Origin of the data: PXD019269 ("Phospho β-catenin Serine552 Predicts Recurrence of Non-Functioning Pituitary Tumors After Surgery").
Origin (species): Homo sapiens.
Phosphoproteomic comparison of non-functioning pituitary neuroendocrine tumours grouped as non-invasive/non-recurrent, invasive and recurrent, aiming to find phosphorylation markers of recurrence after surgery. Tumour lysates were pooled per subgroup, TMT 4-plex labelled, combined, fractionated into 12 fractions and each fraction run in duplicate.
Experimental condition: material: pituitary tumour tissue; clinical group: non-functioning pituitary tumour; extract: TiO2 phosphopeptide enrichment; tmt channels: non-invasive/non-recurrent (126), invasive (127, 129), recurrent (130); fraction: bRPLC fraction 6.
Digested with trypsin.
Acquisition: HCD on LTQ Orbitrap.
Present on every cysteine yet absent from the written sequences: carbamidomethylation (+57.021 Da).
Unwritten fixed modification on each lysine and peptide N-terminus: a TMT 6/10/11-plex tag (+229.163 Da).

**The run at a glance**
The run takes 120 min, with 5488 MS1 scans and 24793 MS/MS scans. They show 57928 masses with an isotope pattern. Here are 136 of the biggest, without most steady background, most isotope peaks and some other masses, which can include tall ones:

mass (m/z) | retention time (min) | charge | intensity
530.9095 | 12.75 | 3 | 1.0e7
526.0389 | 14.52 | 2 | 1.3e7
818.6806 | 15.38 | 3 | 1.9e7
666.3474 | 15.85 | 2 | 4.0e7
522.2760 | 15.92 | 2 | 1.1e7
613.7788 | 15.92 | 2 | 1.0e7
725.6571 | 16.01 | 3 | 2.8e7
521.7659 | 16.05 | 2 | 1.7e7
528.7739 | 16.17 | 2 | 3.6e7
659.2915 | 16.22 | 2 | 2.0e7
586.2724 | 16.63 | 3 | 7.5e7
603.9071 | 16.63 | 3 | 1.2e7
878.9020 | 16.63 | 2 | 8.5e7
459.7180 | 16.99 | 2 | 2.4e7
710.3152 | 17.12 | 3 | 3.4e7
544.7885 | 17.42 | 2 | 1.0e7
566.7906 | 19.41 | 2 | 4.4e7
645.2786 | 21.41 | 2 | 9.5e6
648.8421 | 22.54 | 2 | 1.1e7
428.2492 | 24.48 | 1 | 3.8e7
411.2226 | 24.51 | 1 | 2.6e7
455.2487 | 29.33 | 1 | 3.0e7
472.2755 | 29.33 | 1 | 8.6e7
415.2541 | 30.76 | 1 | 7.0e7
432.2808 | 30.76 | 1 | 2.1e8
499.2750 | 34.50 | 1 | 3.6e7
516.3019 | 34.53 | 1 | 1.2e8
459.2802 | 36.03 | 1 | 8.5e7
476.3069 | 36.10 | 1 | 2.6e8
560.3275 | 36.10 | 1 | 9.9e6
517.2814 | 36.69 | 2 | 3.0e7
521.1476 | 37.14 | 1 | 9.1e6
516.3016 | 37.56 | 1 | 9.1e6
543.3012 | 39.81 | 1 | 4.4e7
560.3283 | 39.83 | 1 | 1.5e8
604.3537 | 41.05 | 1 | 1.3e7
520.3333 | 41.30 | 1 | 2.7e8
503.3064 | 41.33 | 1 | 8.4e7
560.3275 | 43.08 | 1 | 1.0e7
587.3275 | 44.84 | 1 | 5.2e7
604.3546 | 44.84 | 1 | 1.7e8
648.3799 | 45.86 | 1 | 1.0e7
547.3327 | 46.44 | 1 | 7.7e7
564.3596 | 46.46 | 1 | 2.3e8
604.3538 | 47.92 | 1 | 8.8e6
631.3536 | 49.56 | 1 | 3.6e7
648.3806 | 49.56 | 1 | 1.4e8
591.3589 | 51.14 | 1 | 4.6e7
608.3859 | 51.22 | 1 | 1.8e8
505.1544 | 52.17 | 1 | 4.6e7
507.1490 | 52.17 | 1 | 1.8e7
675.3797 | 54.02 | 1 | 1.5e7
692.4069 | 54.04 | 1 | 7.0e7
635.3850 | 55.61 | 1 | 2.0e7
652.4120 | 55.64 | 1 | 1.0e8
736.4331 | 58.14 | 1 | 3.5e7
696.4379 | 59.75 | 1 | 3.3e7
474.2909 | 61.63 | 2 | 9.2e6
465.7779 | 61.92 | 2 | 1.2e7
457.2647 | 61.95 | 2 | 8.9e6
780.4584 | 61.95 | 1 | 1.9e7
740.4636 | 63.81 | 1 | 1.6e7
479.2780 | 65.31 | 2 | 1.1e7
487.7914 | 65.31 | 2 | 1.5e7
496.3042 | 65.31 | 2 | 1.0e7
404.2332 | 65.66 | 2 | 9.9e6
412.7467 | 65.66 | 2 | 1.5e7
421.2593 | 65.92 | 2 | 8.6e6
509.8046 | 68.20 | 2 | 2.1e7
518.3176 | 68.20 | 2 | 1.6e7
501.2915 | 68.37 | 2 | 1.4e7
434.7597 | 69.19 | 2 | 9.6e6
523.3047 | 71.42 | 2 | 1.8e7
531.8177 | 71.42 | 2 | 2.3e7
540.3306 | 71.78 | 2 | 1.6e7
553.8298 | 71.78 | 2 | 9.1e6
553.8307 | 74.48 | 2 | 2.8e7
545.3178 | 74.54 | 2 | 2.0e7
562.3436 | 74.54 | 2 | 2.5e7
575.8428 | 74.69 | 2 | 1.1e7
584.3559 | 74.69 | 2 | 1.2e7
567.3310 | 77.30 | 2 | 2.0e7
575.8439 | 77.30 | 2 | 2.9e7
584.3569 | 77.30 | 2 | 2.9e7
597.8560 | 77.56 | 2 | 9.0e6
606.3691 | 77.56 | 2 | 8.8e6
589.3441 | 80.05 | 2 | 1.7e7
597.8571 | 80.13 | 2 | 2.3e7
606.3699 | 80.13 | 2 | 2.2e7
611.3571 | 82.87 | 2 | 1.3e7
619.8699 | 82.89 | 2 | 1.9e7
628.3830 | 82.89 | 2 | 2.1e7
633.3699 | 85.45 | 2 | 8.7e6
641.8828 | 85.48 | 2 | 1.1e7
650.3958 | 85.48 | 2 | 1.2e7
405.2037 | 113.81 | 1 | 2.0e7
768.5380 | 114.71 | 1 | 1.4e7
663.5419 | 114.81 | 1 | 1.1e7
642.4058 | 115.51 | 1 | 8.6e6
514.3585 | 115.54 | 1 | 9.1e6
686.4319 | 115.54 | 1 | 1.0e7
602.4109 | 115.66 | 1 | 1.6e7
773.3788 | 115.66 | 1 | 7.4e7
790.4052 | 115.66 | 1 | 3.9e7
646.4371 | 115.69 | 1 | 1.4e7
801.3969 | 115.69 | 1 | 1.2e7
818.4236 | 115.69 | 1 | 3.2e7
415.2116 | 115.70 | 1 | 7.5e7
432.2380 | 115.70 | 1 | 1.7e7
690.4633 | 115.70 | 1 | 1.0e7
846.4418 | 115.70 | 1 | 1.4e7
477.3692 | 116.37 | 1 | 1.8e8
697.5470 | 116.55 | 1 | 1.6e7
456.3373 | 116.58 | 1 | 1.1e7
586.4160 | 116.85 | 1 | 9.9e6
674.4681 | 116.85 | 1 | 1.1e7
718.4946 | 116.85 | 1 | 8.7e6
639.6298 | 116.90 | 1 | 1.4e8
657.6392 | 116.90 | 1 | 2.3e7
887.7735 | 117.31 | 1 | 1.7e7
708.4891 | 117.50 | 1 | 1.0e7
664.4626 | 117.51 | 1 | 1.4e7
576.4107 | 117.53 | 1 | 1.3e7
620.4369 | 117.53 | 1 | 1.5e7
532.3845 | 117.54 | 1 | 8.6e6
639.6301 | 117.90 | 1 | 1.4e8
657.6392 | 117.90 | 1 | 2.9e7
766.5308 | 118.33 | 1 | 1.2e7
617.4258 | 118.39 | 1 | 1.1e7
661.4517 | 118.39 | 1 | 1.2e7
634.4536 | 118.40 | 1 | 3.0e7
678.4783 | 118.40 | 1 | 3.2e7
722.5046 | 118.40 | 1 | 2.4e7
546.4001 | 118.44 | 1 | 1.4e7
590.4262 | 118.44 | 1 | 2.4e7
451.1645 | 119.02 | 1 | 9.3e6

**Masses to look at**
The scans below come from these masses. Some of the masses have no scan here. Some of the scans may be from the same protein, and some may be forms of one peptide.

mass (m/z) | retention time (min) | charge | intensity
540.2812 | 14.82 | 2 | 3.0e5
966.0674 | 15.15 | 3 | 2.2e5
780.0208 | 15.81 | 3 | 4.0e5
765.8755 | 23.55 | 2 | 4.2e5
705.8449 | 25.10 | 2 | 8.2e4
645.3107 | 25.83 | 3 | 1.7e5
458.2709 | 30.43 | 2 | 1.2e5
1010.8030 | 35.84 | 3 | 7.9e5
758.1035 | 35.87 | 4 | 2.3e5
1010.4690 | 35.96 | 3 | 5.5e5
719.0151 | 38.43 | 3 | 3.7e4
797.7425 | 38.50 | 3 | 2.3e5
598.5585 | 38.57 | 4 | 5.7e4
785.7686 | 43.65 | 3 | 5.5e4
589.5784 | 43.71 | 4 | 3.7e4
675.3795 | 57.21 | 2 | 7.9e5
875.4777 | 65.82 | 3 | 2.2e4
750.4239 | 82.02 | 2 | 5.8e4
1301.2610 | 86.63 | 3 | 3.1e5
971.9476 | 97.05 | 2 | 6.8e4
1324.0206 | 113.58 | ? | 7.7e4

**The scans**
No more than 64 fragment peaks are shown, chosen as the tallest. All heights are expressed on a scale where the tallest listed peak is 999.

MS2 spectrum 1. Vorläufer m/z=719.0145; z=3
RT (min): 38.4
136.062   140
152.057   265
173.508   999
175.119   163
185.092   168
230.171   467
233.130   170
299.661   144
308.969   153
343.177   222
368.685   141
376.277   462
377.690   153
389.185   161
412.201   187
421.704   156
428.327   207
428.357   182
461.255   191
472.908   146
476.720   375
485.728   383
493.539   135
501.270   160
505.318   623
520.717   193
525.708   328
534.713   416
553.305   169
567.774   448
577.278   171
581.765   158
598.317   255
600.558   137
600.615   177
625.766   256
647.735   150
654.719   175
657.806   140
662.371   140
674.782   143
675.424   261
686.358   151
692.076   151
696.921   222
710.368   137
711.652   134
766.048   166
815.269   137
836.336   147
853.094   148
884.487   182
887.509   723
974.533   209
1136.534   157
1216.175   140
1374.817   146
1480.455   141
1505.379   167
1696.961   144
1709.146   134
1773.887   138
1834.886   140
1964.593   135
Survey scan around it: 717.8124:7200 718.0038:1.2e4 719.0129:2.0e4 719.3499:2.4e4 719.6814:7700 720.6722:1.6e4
Best match: SSGHSS[+79.9663]SELSPDAVEK
Estimated probability: 70%
Alternative assignments: SSGHS[+79.9663]SSELSPDAVEK [15%]; SSGHSSS[+79.9663]ELSPDAVEK [15%]
Same sequence; the site is what is uncertain.
Protein: Serine/arginine repetitive matrix protein 2 (SRRM2, Q9UQ35)
What each peak is, assuming the first:
136.062   140 "?"
152.057   265 "?"
173.508   999 "?"
175.119   163 "?"
185.092   168 "?"
230.171   467 "whole tag"
233.130   170 "?"
299.661   144 "b4(2+)"
308.969   153 "?"
343.177   222 "b5(2+)"
368.685   141 "?"
376.277   462 "y1"
377.690   153 "b6-H3PO4(2+)"
389.185   161 "?"
412.201   187 "?"
421.704   156 "?"
428.327   207 "?"
428.357   182 "?"
461.255   191 "b3"
472.908   146 "?"
476.720   375 "?"
485.728   383 "b8-H3PO4(2+)"
493.539   135 "?"
501.270   160 "?"
505.318   623 "y2"
520.717   193 "?"
525.708   328 "b8-H2O(2+)"
534.713   416 "b8(2+)"
553.305   169 "?"
567.774   448 "?"
577.278   171 "?"
581.765   158 "?"
598.317   255 "b4"
600.558   137 "?"
600.615   177 "?"
625.766   256 "b10-H2O(2+)"
647.735   150 "?"
654.719   175 "?"
657.806   140 "?"
662.371   140 "?"
674.782   143 "?"
675.424   261 "y4"
686.358   151 "precursor-H3PO4(3+)"
692.076   151 "?"
696.921   222 "?"
710.368   137 "?"
711.652   134 "?"
766.048   166 "?"
815.269   137 "?"
836.336   147 "?"
853.094   148 "?"
884.487   182 "?"
887.509   723 "y6"
974.533   209 "y7"
1136.534   157 "?"
1216.175   140 "?"
1374.817   146 "?"
1480.455   141 "?"
1505.379   167 "?"
1696.961   144 "?"
1709.146   134 "?"
1773.887   138 "?"
1834.886   140 "?"
1964.593   135 "?"

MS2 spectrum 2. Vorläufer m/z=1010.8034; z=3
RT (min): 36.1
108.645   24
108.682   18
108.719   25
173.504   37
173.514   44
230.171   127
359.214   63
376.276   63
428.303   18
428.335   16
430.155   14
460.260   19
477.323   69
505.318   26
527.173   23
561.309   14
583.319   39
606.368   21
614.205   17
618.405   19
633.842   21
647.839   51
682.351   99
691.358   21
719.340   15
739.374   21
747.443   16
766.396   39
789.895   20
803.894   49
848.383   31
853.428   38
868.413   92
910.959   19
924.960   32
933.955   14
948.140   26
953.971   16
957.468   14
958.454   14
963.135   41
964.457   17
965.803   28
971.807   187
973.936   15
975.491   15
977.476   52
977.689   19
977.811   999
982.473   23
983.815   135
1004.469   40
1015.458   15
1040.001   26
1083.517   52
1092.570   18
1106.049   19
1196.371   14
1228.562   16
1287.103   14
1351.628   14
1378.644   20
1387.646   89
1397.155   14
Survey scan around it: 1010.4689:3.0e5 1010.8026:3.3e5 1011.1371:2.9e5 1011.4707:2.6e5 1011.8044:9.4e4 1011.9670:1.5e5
Best match: ETTCSKES[+79.9663]NEELTESCETK via the M+1 peak
Estimated probability: 98%
Protein: Kininogen-1 (KNG1, P01042)
What each peak is:
108.645   24 "?"
108.682   18 "?"
108.719   25 "?"
173.504   37 "?"
173.514   44 "?"
230.171   127 "whole tag"
359.214   63 "b1"
376.276   63 "y1"
428.303   18 "?"
428.335   16 "?"
430.155   14 "?"
460.260   19 "b2"
477.323   69 "y2"
505.318   26 "?"
527.173   23 "?"
561.309   14 "b3"
583.319   39 "b6(2+)"
606.368   21 "y3"
614.205   17 "?"
618.405   19 "?"
633.842   21 "?"
647.839   51 "b7(2+)"
682.351   99 "b8-H3PO4(2+)"
691.358   21 "?"
719.340   15 "y10-NH3(2+)"
739.374   21 "b9-H3PO4(2+)"
747.443   16 "?"
766.396   39 "y4"
789.895   20 "?"
803.894   49 "b10-H3PO4(2+)"
848.383   31 "?"
853.428   38 "y5"
868.413   92 "b11-H3PO4(2+)"
910.959   19 "?"
924.960   32 "b12-H3PO4(2+)"
933.955   14 "?"
948.140   26 "?"
953.971   16 "?"
957.468   14 "?"
958.454   14 "?"
963.135   41 "?"
964.457   17 "y6-H2O"
965.803   28 "?"
971.807   187 "?"
973.936   15 "b12(2+)"
975.491   15 "?"
977.476   52 "?"
977.689   19 "?"
977.811   999 "precursor-H3PO4(3+)"
982.473   23 "y6"
983.815   135 "?"
1004.469   40 "precursor-H2O(3+)"
1015.458   15 "b13-H2O(2+)"
1040.001   26 "b14-H3PO4(2+)"
1083.517   52 "y7"
1092.570   18 "?"
1106.049   19 "y15-H3PO4(2+)"
1196.371   14 "?"
1228.562   16 "?"
1287.103   14 "y18-H3PO4(2+)"
1351.628   14 "?"
1378.644   20 "?"
1387.646   89 "?"
1397.155   14 "?"

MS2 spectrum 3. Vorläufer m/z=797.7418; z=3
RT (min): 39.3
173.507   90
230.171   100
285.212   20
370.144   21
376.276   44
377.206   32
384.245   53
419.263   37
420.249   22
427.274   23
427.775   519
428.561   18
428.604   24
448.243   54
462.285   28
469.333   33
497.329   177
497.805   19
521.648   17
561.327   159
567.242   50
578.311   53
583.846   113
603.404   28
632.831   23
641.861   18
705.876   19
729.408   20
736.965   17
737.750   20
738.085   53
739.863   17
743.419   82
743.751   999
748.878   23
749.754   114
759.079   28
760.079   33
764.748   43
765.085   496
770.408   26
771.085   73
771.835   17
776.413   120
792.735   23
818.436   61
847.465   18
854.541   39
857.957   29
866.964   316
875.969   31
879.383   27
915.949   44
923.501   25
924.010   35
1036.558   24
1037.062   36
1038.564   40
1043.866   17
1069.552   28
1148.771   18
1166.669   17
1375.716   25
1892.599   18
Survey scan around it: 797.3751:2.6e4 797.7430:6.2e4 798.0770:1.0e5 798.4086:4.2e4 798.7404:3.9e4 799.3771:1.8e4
Best match: M[+15.9949]ALPPQEDATAS[+79.9663]PPRQK
Estimated probability: 99%
Protein: Serine/arginine repetitive matrix protein 2 (SRRM2, Q9UQ35)
What each peak is:
173.507   90 "?"
230.171   100 "whole tag"
285.212   20 "?"
370.144   21 "?"
376.276   44 "y1"
377.206   32 "b1"
384.245   53 "b2-CH4SO"
419.263   37 "y5-NH3(2+)"
420.249   22 "a2"
427.274   23 "?"
427.775   519 "y5(2+)"
428.561   18 "?"
428.604   24 "?"
448.243   54 "b2"
462.285   28 "y6-H3PO4(2+)"
469.333   33 "?"
497.329   177 "b3-CH4SO"
497.805   19 "y7-H3PO4(2+)"
521.648   17 "?"
561.327   159 "b3"
567.242   50 "internal-PPQED"
578.311   53 "?"
583.846   113 "y9-H3PO4(2+)"
603.404   28 "?"
632.831   23 "y9(2+)"
641.861   18 "?"
705.876   19 "y11-H3PO4(2+)"
729.408   20 "?"
736.965   17 "?"
737.750   20 "?"
738.085   53 "?"
739.863   17 "?"
743.419   82 "?"
743.751   999 "?"
748.878   23 "?"
749.754   114 "?"
759.079   28 "?"
760.079   33 "?"
764.748   43 "?"
765.085   496 "precursor-H3PO4(3+)"
770.408   26 "?"
771.085   73 "?"
771.835   17 "?"
776.413   120 "precursor-CH4SO(3+)"
792.735   23 "?"
818.436   61 "y13-H3PO4(2+)"
847.465   18 "?"
854.541   39 "y5"
857.957   29 "?"
866.964   316 "y14-H3PO4(2+)"
875.969   31 "?"
879.383   27 "?"
915.949   44 "y14(2+)"
923.501   25 "y15-H3PO4(2+)"
924.010   35 "y15-H3PO4(2+) M+1"
1036.558   24 "?"
1037.062   36 "?"
1038.564   40 "?"
1043.866   17 "?"
1069.552   28 "?"
1148.771   18 "?"
1166.669   17 "?"
1375.716   25 "?"
1892.599   18 "?"

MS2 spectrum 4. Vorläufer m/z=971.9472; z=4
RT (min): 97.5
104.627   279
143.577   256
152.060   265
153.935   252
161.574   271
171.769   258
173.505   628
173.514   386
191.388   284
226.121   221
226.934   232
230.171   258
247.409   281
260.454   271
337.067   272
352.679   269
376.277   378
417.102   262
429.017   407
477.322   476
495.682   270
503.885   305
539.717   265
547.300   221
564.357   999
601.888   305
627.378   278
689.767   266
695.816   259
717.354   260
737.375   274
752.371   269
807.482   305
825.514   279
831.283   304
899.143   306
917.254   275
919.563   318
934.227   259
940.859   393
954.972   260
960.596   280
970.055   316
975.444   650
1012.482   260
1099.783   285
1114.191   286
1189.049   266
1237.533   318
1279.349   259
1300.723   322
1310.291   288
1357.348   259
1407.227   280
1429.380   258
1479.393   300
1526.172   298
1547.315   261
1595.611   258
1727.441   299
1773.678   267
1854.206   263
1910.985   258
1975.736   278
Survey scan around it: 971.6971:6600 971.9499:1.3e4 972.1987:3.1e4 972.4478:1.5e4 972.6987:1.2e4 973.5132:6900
Best match: EAEGTEEGGEEEDDEEMDPQTIDSLIELSTK via the M+1 peak
Estimated probability: 60%
Protein: Neurosecretory protein VGF (VGF, O15240), if the peptide is right
What each peak is:
104.627   279 "?"
143.577   256 "?"
152.060   265 "?"
153.935   252 "?"
161.574   271 "?"
171.769   258 "?"
173.505   628 "?"
173.514   386 "?"
191.388   284 "?"
226.121   221 "?"
226.934   232 "?"
230.171   258 "whole tag"
247.409   281 "?"
260.454   271 "?"
337.067   272 "?"
352.679   269 "?"
376.277   378 "y1"
417.102   262 "?"
429.017   407 "?"
477.322   476 "y2"
495.682   270 "?"
503.885   305 "?"
539.717   265 "?"
547.300   221 "?"
564.357   999 "y3"
601.888   305 "?"
627.378   278 "?"
689.767   266 "?"
695.816   259 "?"
717.354   260 "b5"
737.375   274 "?"
752.371   269 "?"
807.482   305 "?"
825.514   279 "?"
831.283   304 "?"
899.143   306 "?"
917.254   275 "?"
919.563   318 "y6"
934.227   259 "?"
940.859   393 "?"
954.972   260 "?"
960.596   280 "?"
970.055   316 "?"
975.444   650 "b7"
1012.482   260 "?"
1099.783   285 "?"
1114.191   286 "?"
1189.049   266 "?"
1237.533   318 "?"
1279.349   259 "?"
1300.723   322 "?"
1310.291   288 "?"
1357.348   259 "?"
1407.227   280 "?"
1429.380   258 "?"
1479.393   300 "?"
1526.172   298 "?"
1547.315   261 "?"
1595.611   258 "?"
1727.441   299 "?"
1773.678   267 "?"
1854.206   263 "?"
1910.985   258 "?"
1975.736   278 "?"

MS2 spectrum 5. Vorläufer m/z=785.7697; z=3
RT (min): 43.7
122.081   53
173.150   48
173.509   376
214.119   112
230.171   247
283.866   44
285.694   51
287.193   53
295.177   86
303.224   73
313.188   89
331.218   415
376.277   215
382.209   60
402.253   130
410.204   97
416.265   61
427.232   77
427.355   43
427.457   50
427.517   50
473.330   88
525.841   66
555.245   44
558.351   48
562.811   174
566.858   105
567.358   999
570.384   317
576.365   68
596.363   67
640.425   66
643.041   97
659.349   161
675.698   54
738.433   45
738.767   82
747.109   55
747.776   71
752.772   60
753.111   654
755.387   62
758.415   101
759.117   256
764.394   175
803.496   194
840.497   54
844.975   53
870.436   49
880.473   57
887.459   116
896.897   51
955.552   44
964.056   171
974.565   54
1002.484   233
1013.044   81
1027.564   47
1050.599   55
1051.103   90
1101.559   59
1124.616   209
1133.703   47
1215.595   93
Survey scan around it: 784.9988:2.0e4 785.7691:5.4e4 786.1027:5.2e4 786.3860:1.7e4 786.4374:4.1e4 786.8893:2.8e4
Best match: TPPAPKT[+79.9663]PPSSGEPPK
Estimated probability: 99%
Protein: Microtubule-associated protein tau (MAPT, P10636)
What each peak is:
122.081   53 "?"
173.150   48 "?"
173.509   376 "?"
214.119   112 "?"
230.171   247 "whole tag"
283.866   44 "?"
285.694   51 "y3(2+)"
287.193   53 "?"
295.177   86 "?"
303.224   73 "a1"
313.188   89 "?"
331.218   415 "b1"
376.277   215 "y1"
382.209   60 "?"
402.253   130 "?"
410.204   97 "?"
416.265   61 "?"
427.232   77 "?"
427.355   43 "?"
427.457   50 "?"
427.517   50 "?"
473.330   88 "y2"
525.841   66 "b6(2+)"
555.245   44 "internal-PPSSGE"
558.351   48 "?"
562.811   174 "y9(2+)"
566.858   105 "?"
567.358   999 "b7-H3PO4(2+)"
570.384   317 "y3"
576.365   68 "?"
596.363   67 "b4"
640.425   66 "?"
643.041   97 "?"
659.349   161 "?"
675.698   54 "y15(3+)"
738.433   45 "y5-H2O"
738.767   82 "?"
747.109   55 "?"
747.776   71 "?"
752.772   60 "?"
753.111   654 "precursor-H3PO4(3+)"
755.387   62 "?"
758.415   101 "?"
759.117   256 "?"
764.394   175 "?"
803.496   194 "?"
840.497   54 "?"
844.975   53 "?"
870.436   49 "?"
880.473   57 "y12(2+)"
887.459   116 "?"
896.897   51 "?"
955.552   44 "?"
964.056   171 "y15-H3PO4(2+)"
974.565   54 "?"
1002.484   233 "?"
1013.044   81 "y15(2+)"
1027.564   47 "y8"
1050.599   55 "?"
1051.103   90 "?"
1101.559   59 "?"
1124.616   209 "y9"
1133.703   47 "b7-H3PO4"
1215.595   93 "?"

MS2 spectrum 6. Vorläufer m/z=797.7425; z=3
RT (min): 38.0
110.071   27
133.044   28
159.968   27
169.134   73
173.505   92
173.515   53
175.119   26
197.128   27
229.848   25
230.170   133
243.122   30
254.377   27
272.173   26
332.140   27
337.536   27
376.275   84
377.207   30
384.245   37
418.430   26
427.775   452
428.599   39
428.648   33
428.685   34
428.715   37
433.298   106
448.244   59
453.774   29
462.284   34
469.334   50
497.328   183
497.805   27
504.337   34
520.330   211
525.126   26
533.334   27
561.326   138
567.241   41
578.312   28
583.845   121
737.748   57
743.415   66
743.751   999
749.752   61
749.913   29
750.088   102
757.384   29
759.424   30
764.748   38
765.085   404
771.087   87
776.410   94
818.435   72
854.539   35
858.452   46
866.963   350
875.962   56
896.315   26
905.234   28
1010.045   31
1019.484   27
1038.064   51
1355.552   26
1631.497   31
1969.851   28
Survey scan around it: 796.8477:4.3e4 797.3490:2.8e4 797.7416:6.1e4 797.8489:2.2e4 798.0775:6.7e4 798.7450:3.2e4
Same precursor as scan 3. The peaks in common include scan 3's b1, b2, b3, y1, y5 and y5(2+).
Best match: M[+15.9949]ALPPQEDATAS[+79.9663]PPRQK
Estimated probability: 99%
Protein: Serine/arginine repetitive matrix protein 2 (SRRM2, Q9UQ35)
What each peak is:
110.071   27 "?"
133.044   28 "?"
159.968   27 "?"
169.134   73 "?"
173.505   92 "?"
173.515   53 "?"
175.119   26 "?"
197.128   27 "?"
229.848   25 "?"
230.170   133 "whole tag"
243.122   30 "?"
254.377   27 "?"
272.173   26 "?"
332.140   27 "?"
337.536   27 "?"
376.275   84 "y1"
377.207   30 "b1"
384.245   37 "b2-CH4SO"
418.430   26 "?"
427.775   452 "y5(2+)"
428.599   39 "?"
428.648   33 "?"
428.685   34 "?"
428.715   37 "?"
433.298   106 "?"
448.244   59 "b2"
453.774   29 "?"
462.284   34 "y6-H3PO4(2+)"
469.334   50 "?"
497.328   183 "b3-CH4SO"
497.805   27 "y7-H3PO4(2+)"
504.337   34 "y2"
520.330   211 "?"
525.126   26 "?"
533.334   27 "a3"
561.326   138 "b3"
567.241   41 "internal-PPQED"
578.312   28 "?"
583.845   121 "y9-H3PO4(2+)"
737.748   57 "?"
743.415   66 "?"
743.751   999 "?"
749.752   61 "?"
749.913   29 "?"
750.088   102 "?"
757.384   29 "?"
759.424   30 "?"
764.748   38 "?"
765.085   404 "precursor-H3PO4(3+)"
771.087   87 "?"
776.410   94 "precursor-CH4SO(3+)"
818.435   72 "y13-H3PO4(2+)"
854.539   35 "y5"
858.452   46 "?"
866.963   350 "y14-H3PO4(2+)"
875.962   56 "?"
896.315   26 "?"
905.234   28 "?"
1010.045   31 "?"
1019.484   27 "?"
1038.064   51 "?"
1355.552   26 "?"
1631.497   31 "?"
1969.851   28 "?"

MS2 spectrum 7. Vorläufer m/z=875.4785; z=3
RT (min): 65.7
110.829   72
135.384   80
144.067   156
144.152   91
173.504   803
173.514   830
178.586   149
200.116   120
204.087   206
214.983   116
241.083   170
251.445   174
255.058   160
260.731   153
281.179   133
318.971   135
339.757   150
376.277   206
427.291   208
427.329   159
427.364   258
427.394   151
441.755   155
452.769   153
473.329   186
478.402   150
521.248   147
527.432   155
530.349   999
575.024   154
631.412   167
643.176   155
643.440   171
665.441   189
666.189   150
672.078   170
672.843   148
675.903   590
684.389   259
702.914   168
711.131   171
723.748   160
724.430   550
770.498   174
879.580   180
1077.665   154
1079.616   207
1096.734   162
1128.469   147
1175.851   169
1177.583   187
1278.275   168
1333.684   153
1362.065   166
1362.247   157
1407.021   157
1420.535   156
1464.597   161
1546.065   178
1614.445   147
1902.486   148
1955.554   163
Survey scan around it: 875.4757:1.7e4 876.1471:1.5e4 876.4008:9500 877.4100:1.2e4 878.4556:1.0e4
Best match: AQSVS[+79.9663]PVQAPPPGGSAQLLPGK
Estimated probability: 85%
Protein: Protein capicua homolog (CIC, Q96RK0)
What each peak is:
110.829   72 "?"
135.384   80 "?"
144.067   156 "?"
144.152   91 "?"
173.504   803 "?"
173.514   830 "?"
178.586   149 "?"
200.116   120 "?"
204.087   206 "?"
214.983   116 "?"
241.083   170 "?"
251.445   174 "?"
255.058   160 "?"
260.731   153 "?"
281.179   133 "?"
318.971   135 "?"
339.757   150 "?"
376.277   206 "y1"
427.291   208 "?"
427.329   159 "?"
427.364   258 "?"
427.394   151 "?"
441.755   155 "?"
452.769   153 "?"
473.329   186 "?"
478.402   150 "?"
521.248   147 "?"
527.432   155 "?"
530.349   999 "y3"
575.024   154 "?"
631.412   167 "?"
643.176   155 "?"
643.440   171 "y4"
665.441   189 "?"
666.189   150 "?"
672.078   170 "?"
672.843   148 "?"
675.903   590 "y12(2+)"
684.389   259 "b5-H3PO4"
702.914   168 "?"
711.131   171 "?"
723.748   160 "?"
724.430   550 "y13(2+)"
770.498   174 "?"
879.580   180 "?"
1077.665   154 "?"
1079.616   207 "b9-H3PO4"
1096.734   162 "?"
1128.469   147 "?"
1175.851   169 "?"
1177.583   187 "b9"
1278.275   168 "?"
1333.684   153 "?"
1362.065   166 "?"
1362.247   157 "?"
1407.021   157 "?"
1420.535   156 "?"
1464.597   161 "?"
1546.065   178 "?"
1614.445   147 "?"
1902.486   148 "?"
1955.554   163 "?"

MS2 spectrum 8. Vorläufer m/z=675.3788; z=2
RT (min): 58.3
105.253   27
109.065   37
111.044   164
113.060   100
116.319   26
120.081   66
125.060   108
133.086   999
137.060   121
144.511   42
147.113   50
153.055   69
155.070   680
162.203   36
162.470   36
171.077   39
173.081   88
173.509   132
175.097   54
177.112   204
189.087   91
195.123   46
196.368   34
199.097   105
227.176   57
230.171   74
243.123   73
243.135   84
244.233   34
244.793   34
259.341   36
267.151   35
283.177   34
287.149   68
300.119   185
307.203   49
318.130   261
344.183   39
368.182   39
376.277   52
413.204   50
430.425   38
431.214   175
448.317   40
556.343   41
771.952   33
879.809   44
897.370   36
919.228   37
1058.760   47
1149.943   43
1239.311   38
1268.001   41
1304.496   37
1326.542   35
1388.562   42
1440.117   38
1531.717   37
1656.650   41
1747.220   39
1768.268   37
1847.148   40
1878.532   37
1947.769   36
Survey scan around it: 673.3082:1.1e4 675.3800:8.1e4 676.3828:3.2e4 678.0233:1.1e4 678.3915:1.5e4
Best match: unidentified

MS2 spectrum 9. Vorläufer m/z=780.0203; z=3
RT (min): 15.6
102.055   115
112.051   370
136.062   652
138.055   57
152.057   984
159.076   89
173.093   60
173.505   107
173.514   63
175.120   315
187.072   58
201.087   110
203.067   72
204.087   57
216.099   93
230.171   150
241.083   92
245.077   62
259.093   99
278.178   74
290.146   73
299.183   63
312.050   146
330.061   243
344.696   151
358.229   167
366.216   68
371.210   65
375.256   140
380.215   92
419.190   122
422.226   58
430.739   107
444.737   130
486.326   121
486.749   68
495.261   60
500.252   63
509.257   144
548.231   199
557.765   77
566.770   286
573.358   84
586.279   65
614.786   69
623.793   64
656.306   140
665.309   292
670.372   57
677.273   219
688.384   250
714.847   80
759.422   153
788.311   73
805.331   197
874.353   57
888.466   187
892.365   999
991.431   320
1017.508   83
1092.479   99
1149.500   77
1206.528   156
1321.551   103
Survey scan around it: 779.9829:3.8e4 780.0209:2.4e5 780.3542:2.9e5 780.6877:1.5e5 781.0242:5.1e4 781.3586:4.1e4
Best match: no reliable match

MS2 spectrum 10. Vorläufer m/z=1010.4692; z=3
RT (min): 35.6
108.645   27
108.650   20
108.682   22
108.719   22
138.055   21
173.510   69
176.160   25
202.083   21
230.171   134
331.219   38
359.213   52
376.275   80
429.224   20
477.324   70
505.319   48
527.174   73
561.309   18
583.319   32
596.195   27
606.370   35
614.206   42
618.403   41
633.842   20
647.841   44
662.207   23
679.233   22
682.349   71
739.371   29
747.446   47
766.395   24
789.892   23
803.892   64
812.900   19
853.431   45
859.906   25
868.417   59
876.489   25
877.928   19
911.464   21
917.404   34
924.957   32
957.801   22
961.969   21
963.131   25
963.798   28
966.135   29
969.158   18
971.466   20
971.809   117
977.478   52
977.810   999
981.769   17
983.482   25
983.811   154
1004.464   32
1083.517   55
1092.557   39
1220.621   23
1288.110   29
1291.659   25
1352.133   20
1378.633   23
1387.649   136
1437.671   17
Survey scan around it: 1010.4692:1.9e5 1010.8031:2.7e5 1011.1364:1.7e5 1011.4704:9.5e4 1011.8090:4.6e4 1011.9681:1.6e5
Best match: ETTCSKES[+79.9663]NEELTESCETK
Estimated probability: 98%
Protein: Kininogen-1 (KNG1, P01042)
What each peak is:
108.645   27 "?"
108.650   20 "?"
108.682   22 "?"
108.719   22 "?"
138.055   21 "?"
173.510   69 "?"
176.160   25 "?"
202.083   21 "?"
230.171   134 "whole tag"
331.219   38 "a1"
359.213   52 "b1"
376.275   80 "y1"
429.224   20 "?"
477.324   70 "y2"
505.319   48 "?"
527.174   73 "?"
561.309   18 "b3"
583.319   32 "b6(2+)"
596.195   27 "?"
606.370   35 "y3"
614.206   42 "?"
618.403   41 "?"
633.842   20 "?"
647.841   44 "b7(2+)"
662.207   23 "?"
679.233   22 "?"
682.349   71 "b8-H3PO4(2+)"
739.371   29 "b9-H3PO4(2+)"
747.446   47 "?"
766.395   24 "y4"
789.892   23 "?"
803.892   64 "b10-H3PO4(2+)"
812.900   19 "?"
853.431   45 "y5"
859.906   25 "?"
868.417   59 "b11-H3PO4(2+)"
876.489   25 "?"
877.928   19 "?"
911.464   21 "?"
917.404   34 "b11(2+)"
924.957   32 "b12-H3PO4(2+)"
957.801   22 "?"
961.969   21 "?"
963.131   25 "?"
963.798   28 "?"
966.135   29 "?"
969.158   18 "?"
971.466   20 "?"
971.809   117 "?"
977.478   52 "?"
977.810   999 "precursor-H3PO4(3+)"
981.769   17 "?"
983.482   25 "?"
983.811   154 "?"
1004.464   32 "precursor-H2O(3+)"
1083.517   55 "y7"
1092.557   39 "?"
1220.621   23 "?"
1288.110   29 "?"
1291.659   25 "?"
1352.133   20 "?"
1378.633   23 "?"
1387.649   136 "?"
1437.671   17 "y10-NH3"

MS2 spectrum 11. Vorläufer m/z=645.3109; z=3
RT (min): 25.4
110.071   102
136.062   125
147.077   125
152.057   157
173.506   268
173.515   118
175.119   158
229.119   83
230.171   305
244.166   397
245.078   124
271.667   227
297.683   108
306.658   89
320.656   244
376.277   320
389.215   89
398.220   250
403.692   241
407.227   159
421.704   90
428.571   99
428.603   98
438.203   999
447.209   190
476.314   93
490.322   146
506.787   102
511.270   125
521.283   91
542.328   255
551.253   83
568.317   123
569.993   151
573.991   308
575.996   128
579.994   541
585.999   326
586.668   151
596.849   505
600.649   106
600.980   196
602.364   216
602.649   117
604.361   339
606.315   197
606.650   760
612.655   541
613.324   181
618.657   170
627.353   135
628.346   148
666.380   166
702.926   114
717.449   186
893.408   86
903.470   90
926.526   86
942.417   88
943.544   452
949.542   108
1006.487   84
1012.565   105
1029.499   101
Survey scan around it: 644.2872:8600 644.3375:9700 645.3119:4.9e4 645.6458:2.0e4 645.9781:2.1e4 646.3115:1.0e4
Best match: SRS[+79.9663]PSS[+79.9663]PELNNK
Estimated probability: 60%
Alternative assignments: SRS[+79.9663]PS[+79.9663]SPELNNK [15%]; S[+79.9663]RSPSS[+79.9663]PELNNK [15%]
Same sequence; the site is what is uncertain.
Protein: Serine/arginine repetitive matrix protein 2 (SRRM2, Q9UQ35)
What each peak is, assuming the first:
110.071   102 "?"
136.062   125 "?"
147.077   125 "?"
152.057   157 "?"
173.506   268 "?"
173.515   118 "?"
175.119   158 "?"
229.119   83 "?"
230.171   305 "whole tag"
244.166   397 "?"
245.078   124 "?"
271.667   227 "b3-H3PO4(2+)"
297.683   108 "?"
306.658   89 "?"
320.656   244 "b3(2+)"
376.277   320 "y1"
389.215   89 "?"
398.220   250 "?"
403.692   241 "b5-H2O(2+)"
407.227   159 "?"
421.704   90 "?"
428.571   99 "?"
428.603   98 "?"
438.203   999 "?"
447.209   190 "b6-H3PO4(2+)"
476.314   93 "?"
490.322   146 "y2"
506.787   102 "y7-H3PO4(2+)"
511.270   125 "?"
521.283   91 "?"
542.328   255 "b3-H3PO4"
551.253   83 "?"
568.317   123 "?"
569.993   151 "?"
573.991   308 "?"
575.996   128 "?"
579.994   541 "?"
585.999   326 "?"
586.668   151 "?"
596.849   505 "?"
600.649   106 "?"
600.980   196 "?"
602.364   216 "?"
602.649   117 "?"
604.361   339 "y3"
606.315   197 "?"
606.650   760 "?"
612.655   541 "precursor-H3PO4(3+)"
613.324   181 "?"
618.657   170 "?"
627.353   135 "?"
628.346   148 "?"
666.380   166 "?"
702.926   114 "?"
717.449   186 "y4"
893.408   86 "b6-H3PO4"
903.470   90 "?"
926.526   86 "y6-NH3"
942.417   88 "?"
943.544   452 "y6"
949.542   108 "?"
1006.487   84 "?"
1012.565   105 "y7-H3PO4"
1029.499   101 "?"

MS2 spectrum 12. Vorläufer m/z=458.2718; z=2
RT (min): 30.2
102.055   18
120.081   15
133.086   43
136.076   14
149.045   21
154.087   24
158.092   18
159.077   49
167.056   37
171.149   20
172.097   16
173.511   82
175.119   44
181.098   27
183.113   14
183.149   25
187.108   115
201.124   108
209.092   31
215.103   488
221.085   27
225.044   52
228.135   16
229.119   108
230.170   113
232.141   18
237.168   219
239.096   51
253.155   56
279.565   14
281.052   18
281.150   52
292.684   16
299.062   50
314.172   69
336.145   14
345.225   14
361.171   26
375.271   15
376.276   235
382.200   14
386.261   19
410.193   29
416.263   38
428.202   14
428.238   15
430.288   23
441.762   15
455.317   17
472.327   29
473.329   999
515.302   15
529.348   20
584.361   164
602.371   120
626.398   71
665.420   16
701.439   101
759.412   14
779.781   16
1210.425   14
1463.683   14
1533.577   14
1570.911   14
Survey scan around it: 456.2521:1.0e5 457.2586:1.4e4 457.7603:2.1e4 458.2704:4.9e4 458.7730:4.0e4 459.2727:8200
Best match: no reliable match

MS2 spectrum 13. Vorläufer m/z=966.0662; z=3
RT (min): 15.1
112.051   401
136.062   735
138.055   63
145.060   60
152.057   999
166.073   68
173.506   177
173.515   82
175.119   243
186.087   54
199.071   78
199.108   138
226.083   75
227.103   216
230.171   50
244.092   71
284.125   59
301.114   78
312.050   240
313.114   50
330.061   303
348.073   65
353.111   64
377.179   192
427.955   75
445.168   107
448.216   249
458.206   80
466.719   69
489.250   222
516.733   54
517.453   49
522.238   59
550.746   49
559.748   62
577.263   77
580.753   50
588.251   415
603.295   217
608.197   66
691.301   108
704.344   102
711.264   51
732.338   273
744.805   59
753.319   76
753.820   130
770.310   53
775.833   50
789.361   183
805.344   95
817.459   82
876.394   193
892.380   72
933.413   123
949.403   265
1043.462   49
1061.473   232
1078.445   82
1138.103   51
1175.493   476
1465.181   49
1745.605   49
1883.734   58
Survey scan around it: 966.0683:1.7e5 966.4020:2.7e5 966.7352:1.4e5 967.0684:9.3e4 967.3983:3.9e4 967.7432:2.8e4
Best match: GSDNEGSGQGSGNESEPEGSNNEASDR
Estimated probability: 99%
Protein: RNA polymerase-associated protein CTR9 homolog (CTR9, Q6PD62)
What each peak is:
112.051   401 "?"
136.062   735 "?"
138.055   63 "?"
145.060   60 "?"
152.057   999 "?"
166.073   68 "?"
173.506   177 "?"
173.515   82 "?"
175.119   243 "y1"
186.087   54 "?"
199.071   78 "?"
199.108   138 "?"
226.083   75 "?"
227.103   216 "?"
230.171   50 "whole tag"
244.092   71 "?"
284.125   59 "internal-PEG"
301.114   78 "internal-NEG"
312.050   240 "?"
313.114   50 "?"
330.061   303 "?"
348.073   65 "?"
353.111   64 "?"
377.179   192 "y3"
427.955   75 "?"
445.168   107 "internal-SNNE"
448.216   249 "y4"
458.206   80 "?"
466.719   69 "?"
489.250   222 "b3"
516.733   54 "?"
517.453   49 "?"
522.238   59 "?"
550.746   49 "?"
559.748   62 "?"
577.263   77 "y5"
580.753   50 "?"
588.251   415 "y11(2+)"
603.295   217 "b4"
608.197   66 "?"
691.301   108 "y6"
704.344   102 "a5"
711.264   51 "?"
732.338   273 "b5"
744.805   59 "?"
753.319   76 "?"
753.820   130 "?"
770.310   53 "?"
775.833   50 "?"
789.361   183 "b6"
805.344   95 "y7"
817.459   82 "?"
876.394   193 "b7"
892.380   72 "y8"
933.413   123 "b8"
949.403   265 "y9"
1043.462   49 "b9-H2O"
1061.473   232 "b9"
1078.445   82 "y10"
1138.103   51 "?"
1175.493   476 "y11"
1465.181   49 "?"
1745.605   49 "?"
1883.734   58 "?"

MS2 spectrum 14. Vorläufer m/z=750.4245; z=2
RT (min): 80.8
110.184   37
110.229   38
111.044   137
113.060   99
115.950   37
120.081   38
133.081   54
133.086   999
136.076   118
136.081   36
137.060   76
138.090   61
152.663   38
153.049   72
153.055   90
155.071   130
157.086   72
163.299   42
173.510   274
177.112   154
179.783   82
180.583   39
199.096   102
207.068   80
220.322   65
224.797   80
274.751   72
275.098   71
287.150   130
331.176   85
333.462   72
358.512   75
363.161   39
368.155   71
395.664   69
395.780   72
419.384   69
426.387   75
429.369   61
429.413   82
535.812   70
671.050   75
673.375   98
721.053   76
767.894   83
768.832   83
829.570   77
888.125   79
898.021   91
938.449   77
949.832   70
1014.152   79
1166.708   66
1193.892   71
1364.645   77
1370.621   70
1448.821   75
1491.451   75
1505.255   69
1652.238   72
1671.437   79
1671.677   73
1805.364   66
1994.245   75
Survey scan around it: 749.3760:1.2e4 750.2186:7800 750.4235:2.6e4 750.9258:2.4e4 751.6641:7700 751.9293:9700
Best match: not identified

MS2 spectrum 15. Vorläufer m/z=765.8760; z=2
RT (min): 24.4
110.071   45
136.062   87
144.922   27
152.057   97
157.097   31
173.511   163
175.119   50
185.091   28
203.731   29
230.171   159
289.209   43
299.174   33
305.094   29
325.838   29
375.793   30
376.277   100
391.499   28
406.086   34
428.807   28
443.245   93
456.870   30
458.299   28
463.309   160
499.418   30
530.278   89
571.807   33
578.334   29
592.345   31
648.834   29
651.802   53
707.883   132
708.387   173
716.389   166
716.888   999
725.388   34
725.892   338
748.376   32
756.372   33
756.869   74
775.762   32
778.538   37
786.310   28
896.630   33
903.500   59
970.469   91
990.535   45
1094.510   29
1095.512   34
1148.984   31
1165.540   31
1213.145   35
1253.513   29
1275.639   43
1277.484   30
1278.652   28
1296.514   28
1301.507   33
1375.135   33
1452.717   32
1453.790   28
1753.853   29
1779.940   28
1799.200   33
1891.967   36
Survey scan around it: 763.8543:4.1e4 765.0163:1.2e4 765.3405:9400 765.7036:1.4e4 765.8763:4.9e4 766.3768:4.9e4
Best match: SGS[+79.9663]SPEVDSK
Estimated probability: 60%
Alternative assignments: S[+79.9663]GSSPEVDSK [35%]
Same sequence; the site is what is uncertain.
Protein: Serine/arginine repetitive matrix protein 2 (SRRM2, Q9UQ35)
What each peak is, assuming the first:
110.071   45 "?"
136.062   87 "?"
144.922   27 "?"
152.057   97 "?"
157.097   31 "?"
173.511   163 "?"
175.119   50 "?"
185.091   28 "?"
203.731   29 "?"
230.171   159 "whole tag"
289.209   43 "a1"
299.174   33 "?"
305.094   29 "?"
325.838   29 "?"
375.793   30 "?"
376.277   100 "y1"
391.499   28 "?"
406.086   34 "?"
428.807   28 "?"
443.245   93 "b3-H3PO4"
456.870   30 "?"
458.299   28 "?"
463.309   160 "y2"
499.418   30 "?"
530.278   89 "b4-H3PO4"
571.807   33 "?"
578.334   29 "y3"
592.345   31 "?"
648.834   29 "?"
651.802   53 "?"
707.883   132 "?"
708.387   173 "?"
716.389   166 "?"
716.888   999 "precursor-H3PO4(2+)"
725.388   34 "?"
725.892   338 "?"
748.376   32 "?"
756.372   33 "b6-H3PO4"
756.869   74 "precursor-H2O(2+)"
775.762   32 "?"
778.538   37 "?"
786.310   28 "?"
896.630   33 "?"
903.500   59 "y6"
970.469   91 "b8-H3PO4"
990.535   45 "y7"
1094.510   29 "?"
1095.512   34 "?"
1148.984   31 "?"
1165.540   31 "?"
1213.145   35 "?"
1253.513   29 "?"
1275.639   43 "?"
1277.484   30 "?"
1278.652   28 "?"
1296.514   28 "?"
1301.507   33 "?"
1375.135   33 "?"
1452.717   32 "?"
1453.790   28 "?"
1753.853   29 "?"
1779.940   28 "?"
1799.200   33 "?"
1891.967   36 "?"

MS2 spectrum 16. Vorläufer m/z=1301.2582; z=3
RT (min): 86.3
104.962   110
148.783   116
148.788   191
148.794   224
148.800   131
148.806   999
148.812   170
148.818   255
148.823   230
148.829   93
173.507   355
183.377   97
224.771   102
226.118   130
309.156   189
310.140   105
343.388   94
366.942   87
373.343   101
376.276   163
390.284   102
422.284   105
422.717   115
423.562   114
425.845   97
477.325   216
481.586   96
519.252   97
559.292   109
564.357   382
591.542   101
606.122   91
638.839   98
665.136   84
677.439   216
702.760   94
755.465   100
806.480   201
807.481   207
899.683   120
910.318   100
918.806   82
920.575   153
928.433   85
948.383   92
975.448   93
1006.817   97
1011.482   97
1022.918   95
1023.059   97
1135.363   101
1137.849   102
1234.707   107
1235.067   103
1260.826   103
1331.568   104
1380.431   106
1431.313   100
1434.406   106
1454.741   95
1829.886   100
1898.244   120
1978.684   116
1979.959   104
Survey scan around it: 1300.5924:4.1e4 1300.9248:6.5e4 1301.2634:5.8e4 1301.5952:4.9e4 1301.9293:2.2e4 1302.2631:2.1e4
Best match: EAEGTEEGGEEEDDEEM[+15.9949]DPQTIDSLIELSTK via the M+2 peak
Estimated probability: 70%
Alternative assignments: EAEGTEEGGEEEDDEEMDP[+15.9949]QTIDSLIELSTK via the M+2 peak [15%]
Same sequence; the site is what is uncertain.
Protein: Neurosecretory protein VGF (VGF, O15240)
What each peak is, assuming the first:
104.962   110 "?"
148.783   116 "?"
148.788   191 "?"
148.794   224 "?"
148.800   131 "?"
148.806   999 "?"
148.812   170 "?"
148.818   255 "?"
148.823   230 "?"
148.829   93 "?"
173.507   355 "?"
183.377   97 "?"
224.771   102 "?"
226.118   130 "?"
309.156   189 "?"
310.140   105 "?"
343.388   94 "?"
366.942   87 "?"
373.343   101 "?"
376.276   163 "y1"
390.284   102 "?"
422.284   105 "?"
422.717   115 "?"
423.562   114 "?"
425.845   97 "?"
477.325   216 "y2"
481.586   96 "?"
519.252   97 "?"
559.292   109 "b3"
564.357   382 "y3"
591.542   101 "?"
606.122   91 "?"
638.839   98 "?"
665.136   84 "?"
677.439   216 "y4"
702.760   94 "?"
755.465   100 "?"
806.480   201 "y5"
807.481   207 "y5 M+1"
899.683   120 "?"
910.318   100 "?"
918.806   82 "?"
920.575   153 "?"
928.433   85 "?"
948.383   92 "?"
975.448   93 "b7"
1006.817   97 "?"
1011.482   97 "?"
1022.918   95 "?"
1023.059   97 "?"
1135.363   101 "?"
1137.849   102 "?"
1234.707   107 "y9"
1235.067   103 "?"
1260.826   103 "?"
1331.568   104 "?"
1380.431   106 "?"
1431.313   100 "?"
1434.406   106 "?"
1454.741   95 "?"
1829.886   100 "?"
1898.244   120 "?"
1978.684   116 "?"
1979.959   104 "?"

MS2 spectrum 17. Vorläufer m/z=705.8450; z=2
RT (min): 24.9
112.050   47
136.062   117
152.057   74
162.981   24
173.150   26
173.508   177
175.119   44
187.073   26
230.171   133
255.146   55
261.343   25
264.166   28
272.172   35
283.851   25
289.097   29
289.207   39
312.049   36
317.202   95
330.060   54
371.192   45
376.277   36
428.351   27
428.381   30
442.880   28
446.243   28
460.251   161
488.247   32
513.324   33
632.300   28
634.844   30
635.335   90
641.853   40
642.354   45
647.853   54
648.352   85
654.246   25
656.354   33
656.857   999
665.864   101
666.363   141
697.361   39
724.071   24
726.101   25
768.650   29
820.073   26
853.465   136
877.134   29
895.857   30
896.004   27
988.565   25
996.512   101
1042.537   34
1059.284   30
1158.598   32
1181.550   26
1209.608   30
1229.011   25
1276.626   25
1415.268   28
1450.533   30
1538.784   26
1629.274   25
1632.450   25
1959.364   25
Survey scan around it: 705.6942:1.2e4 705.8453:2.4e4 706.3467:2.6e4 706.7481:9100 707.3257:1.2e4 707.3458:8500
Best match: SPVVS[+79.9663]GDTSPR
Estimated probability: 99%
Protein: Microtubule-associated protein tau (MAPT, P10636)
What each peak is:
112.050   47 "?"
136.062   117 "?"
152.057   74 "?"
162.981   24 "?"
173.150   26 "?"
173.508   177 "?"
175.119   44 "y1"
187.073   26 "?"
230.171   133 "whole tag"
255.146   55 "y2-NH3"
261.343   25 "?"
264.166   28 "?"
272.172   35 "y2"
283.851   25 "?"
289.097   29 "?"
289.207   39 "a1"
312.049   36 "?"
317.202   95 "b1"
330.060   54 "?"
371.192   45 "?"
376.277   36 "?"
428.351   27 "?"
428.381   30 "?"
442.880   28 "?"
446.243   28 "?"
460.251   161 "y4"
488.247   32 "?"
513.324   33 "b3"
632.300   28 "y6"
634.844   30 "?"
635.335   90 "?"
641.853   40 "?"
642.354   45 "?"
647.853   54 "?"
648.352   85 "?"
654.246   25 "?"
656.354   33 "?"
656.857   999 "precursor-H3PO4(2+)"
665.864   101 "?"
666.363   141 "?"
697.361   39 "?"
724.071   24 "?"
726.101   25 "?"
768.650   29 "?"
820.073   26 "?"
853.465   136 "b7-H3PO4"
877.134   29 "?"
895.857   30 "?"
896.004   27 "?"
988.565   25 "?"
996.512   101 "y10-H3PO4"
1042.537   34 "?"
1059.284   30 "?"
1158.598   32 "?"
1181.550   26 "?"
1209.608   30 "?"
1229.011   25 "?"
1276.626   25 "?"
1415.268   28 "?"
1450.533   30 "?"
1538.784   26 "?"
1629.274   25 "?"
1632.450   25 "?"
1959.364   25 "?"

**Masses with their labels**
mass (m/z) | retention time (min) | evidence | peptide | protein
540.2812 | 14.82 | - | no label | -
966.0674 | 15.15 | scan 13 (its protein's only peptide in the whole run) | GSDNEGSGQGSGNESEPEGSNNEASDR | CTR9 (rests on one peptide)
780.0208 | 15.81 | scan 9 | no label | -
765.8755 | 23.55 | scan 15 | SGS[+79.9663]SPEVDSK (site uncertain) | SRRM2
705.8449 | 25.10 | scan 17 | SPVVS[+79.9663]GDTSPR | MAPT
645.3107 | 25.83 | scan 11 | SRS[+79.9663]PSS[+79.9663]PELNNK (site uncertain) | SRRM2
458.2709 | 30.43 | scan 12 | no label | -
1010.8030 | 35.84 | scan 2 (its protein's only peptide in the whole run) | ETTCSKES[+79.9663]NEELTESCETK via the M+1 peak | KNG1 (rests on one peptide)
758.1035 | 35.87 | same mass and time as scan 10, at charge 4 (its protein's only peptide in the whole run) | ETTCSKES[+79.9663]NEELTESCETK | KNG1 (rests on one peptide)
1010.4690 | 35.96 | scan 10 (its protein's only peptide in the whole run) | ETTCSKES[+79.9663]NEELTESCETK | KNG1 (rests on one peptide)
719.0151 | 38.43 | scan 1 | SSGHSS[+79.9663]SELSPDAVEK (site uncertain) | SRRM2
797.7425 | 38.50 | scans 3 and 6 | M[+15.9949]ALPPQEDATAS[+79.9663]PPRQK | SRRM2
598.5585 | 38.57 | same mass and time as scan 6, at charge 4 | M[+15.9949]ALPPQEDATAS[+79.9663]PPRQK | SRRM2
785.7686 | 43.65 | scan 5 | TPPAPKT[+79.9663]PPSSGEPPK | MAPT
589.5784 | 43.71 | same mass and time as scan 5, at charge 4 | TPPAPKT[+79.9663]PPSSGEPPK | MAPT
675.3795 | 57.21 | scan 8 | probably an ethoxylated polymer, in a series with steps of C2H4O | -
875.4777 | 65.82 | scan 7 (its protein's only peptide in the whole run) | AQSVS[+79.9663]PVQAPPPGGSAQLLPGK | CIC (rests on one peptide)
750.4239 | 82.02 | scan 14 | no label | -
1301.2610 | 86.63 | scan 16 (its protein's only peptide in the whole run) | EAEGTEEGGEEEDDEEM[+15.9949]DPQTIDSLIELSTK via the M+2 peak (site uncertain) | VGF (rests on one peptide)
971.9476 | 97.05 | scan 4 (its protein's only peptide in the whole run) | EAEGTEEGGEEEDDEEMDPQTIDSLIELSTK via the M+1 peak (uncertain) | VGF, if the peptide is right (rests on one peptide)
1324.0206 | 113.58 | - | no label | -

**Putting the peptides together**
- Scans 1, 3, 6, 11 and 15: 4 peptides of Serine/arginine repetitive matrix protein 2 (SRRM2, Q9UQ35). These scans cover residues 1168-1184, 1378-1393, 1497-1508 and 1579-1588 of its 2752 residues.
- Scans 5 and 17: 2 peptides of Microtubule-associated protein tau (MAPT, P10636). These scans cover residues 492-507 and 713-723 of its 758 residues.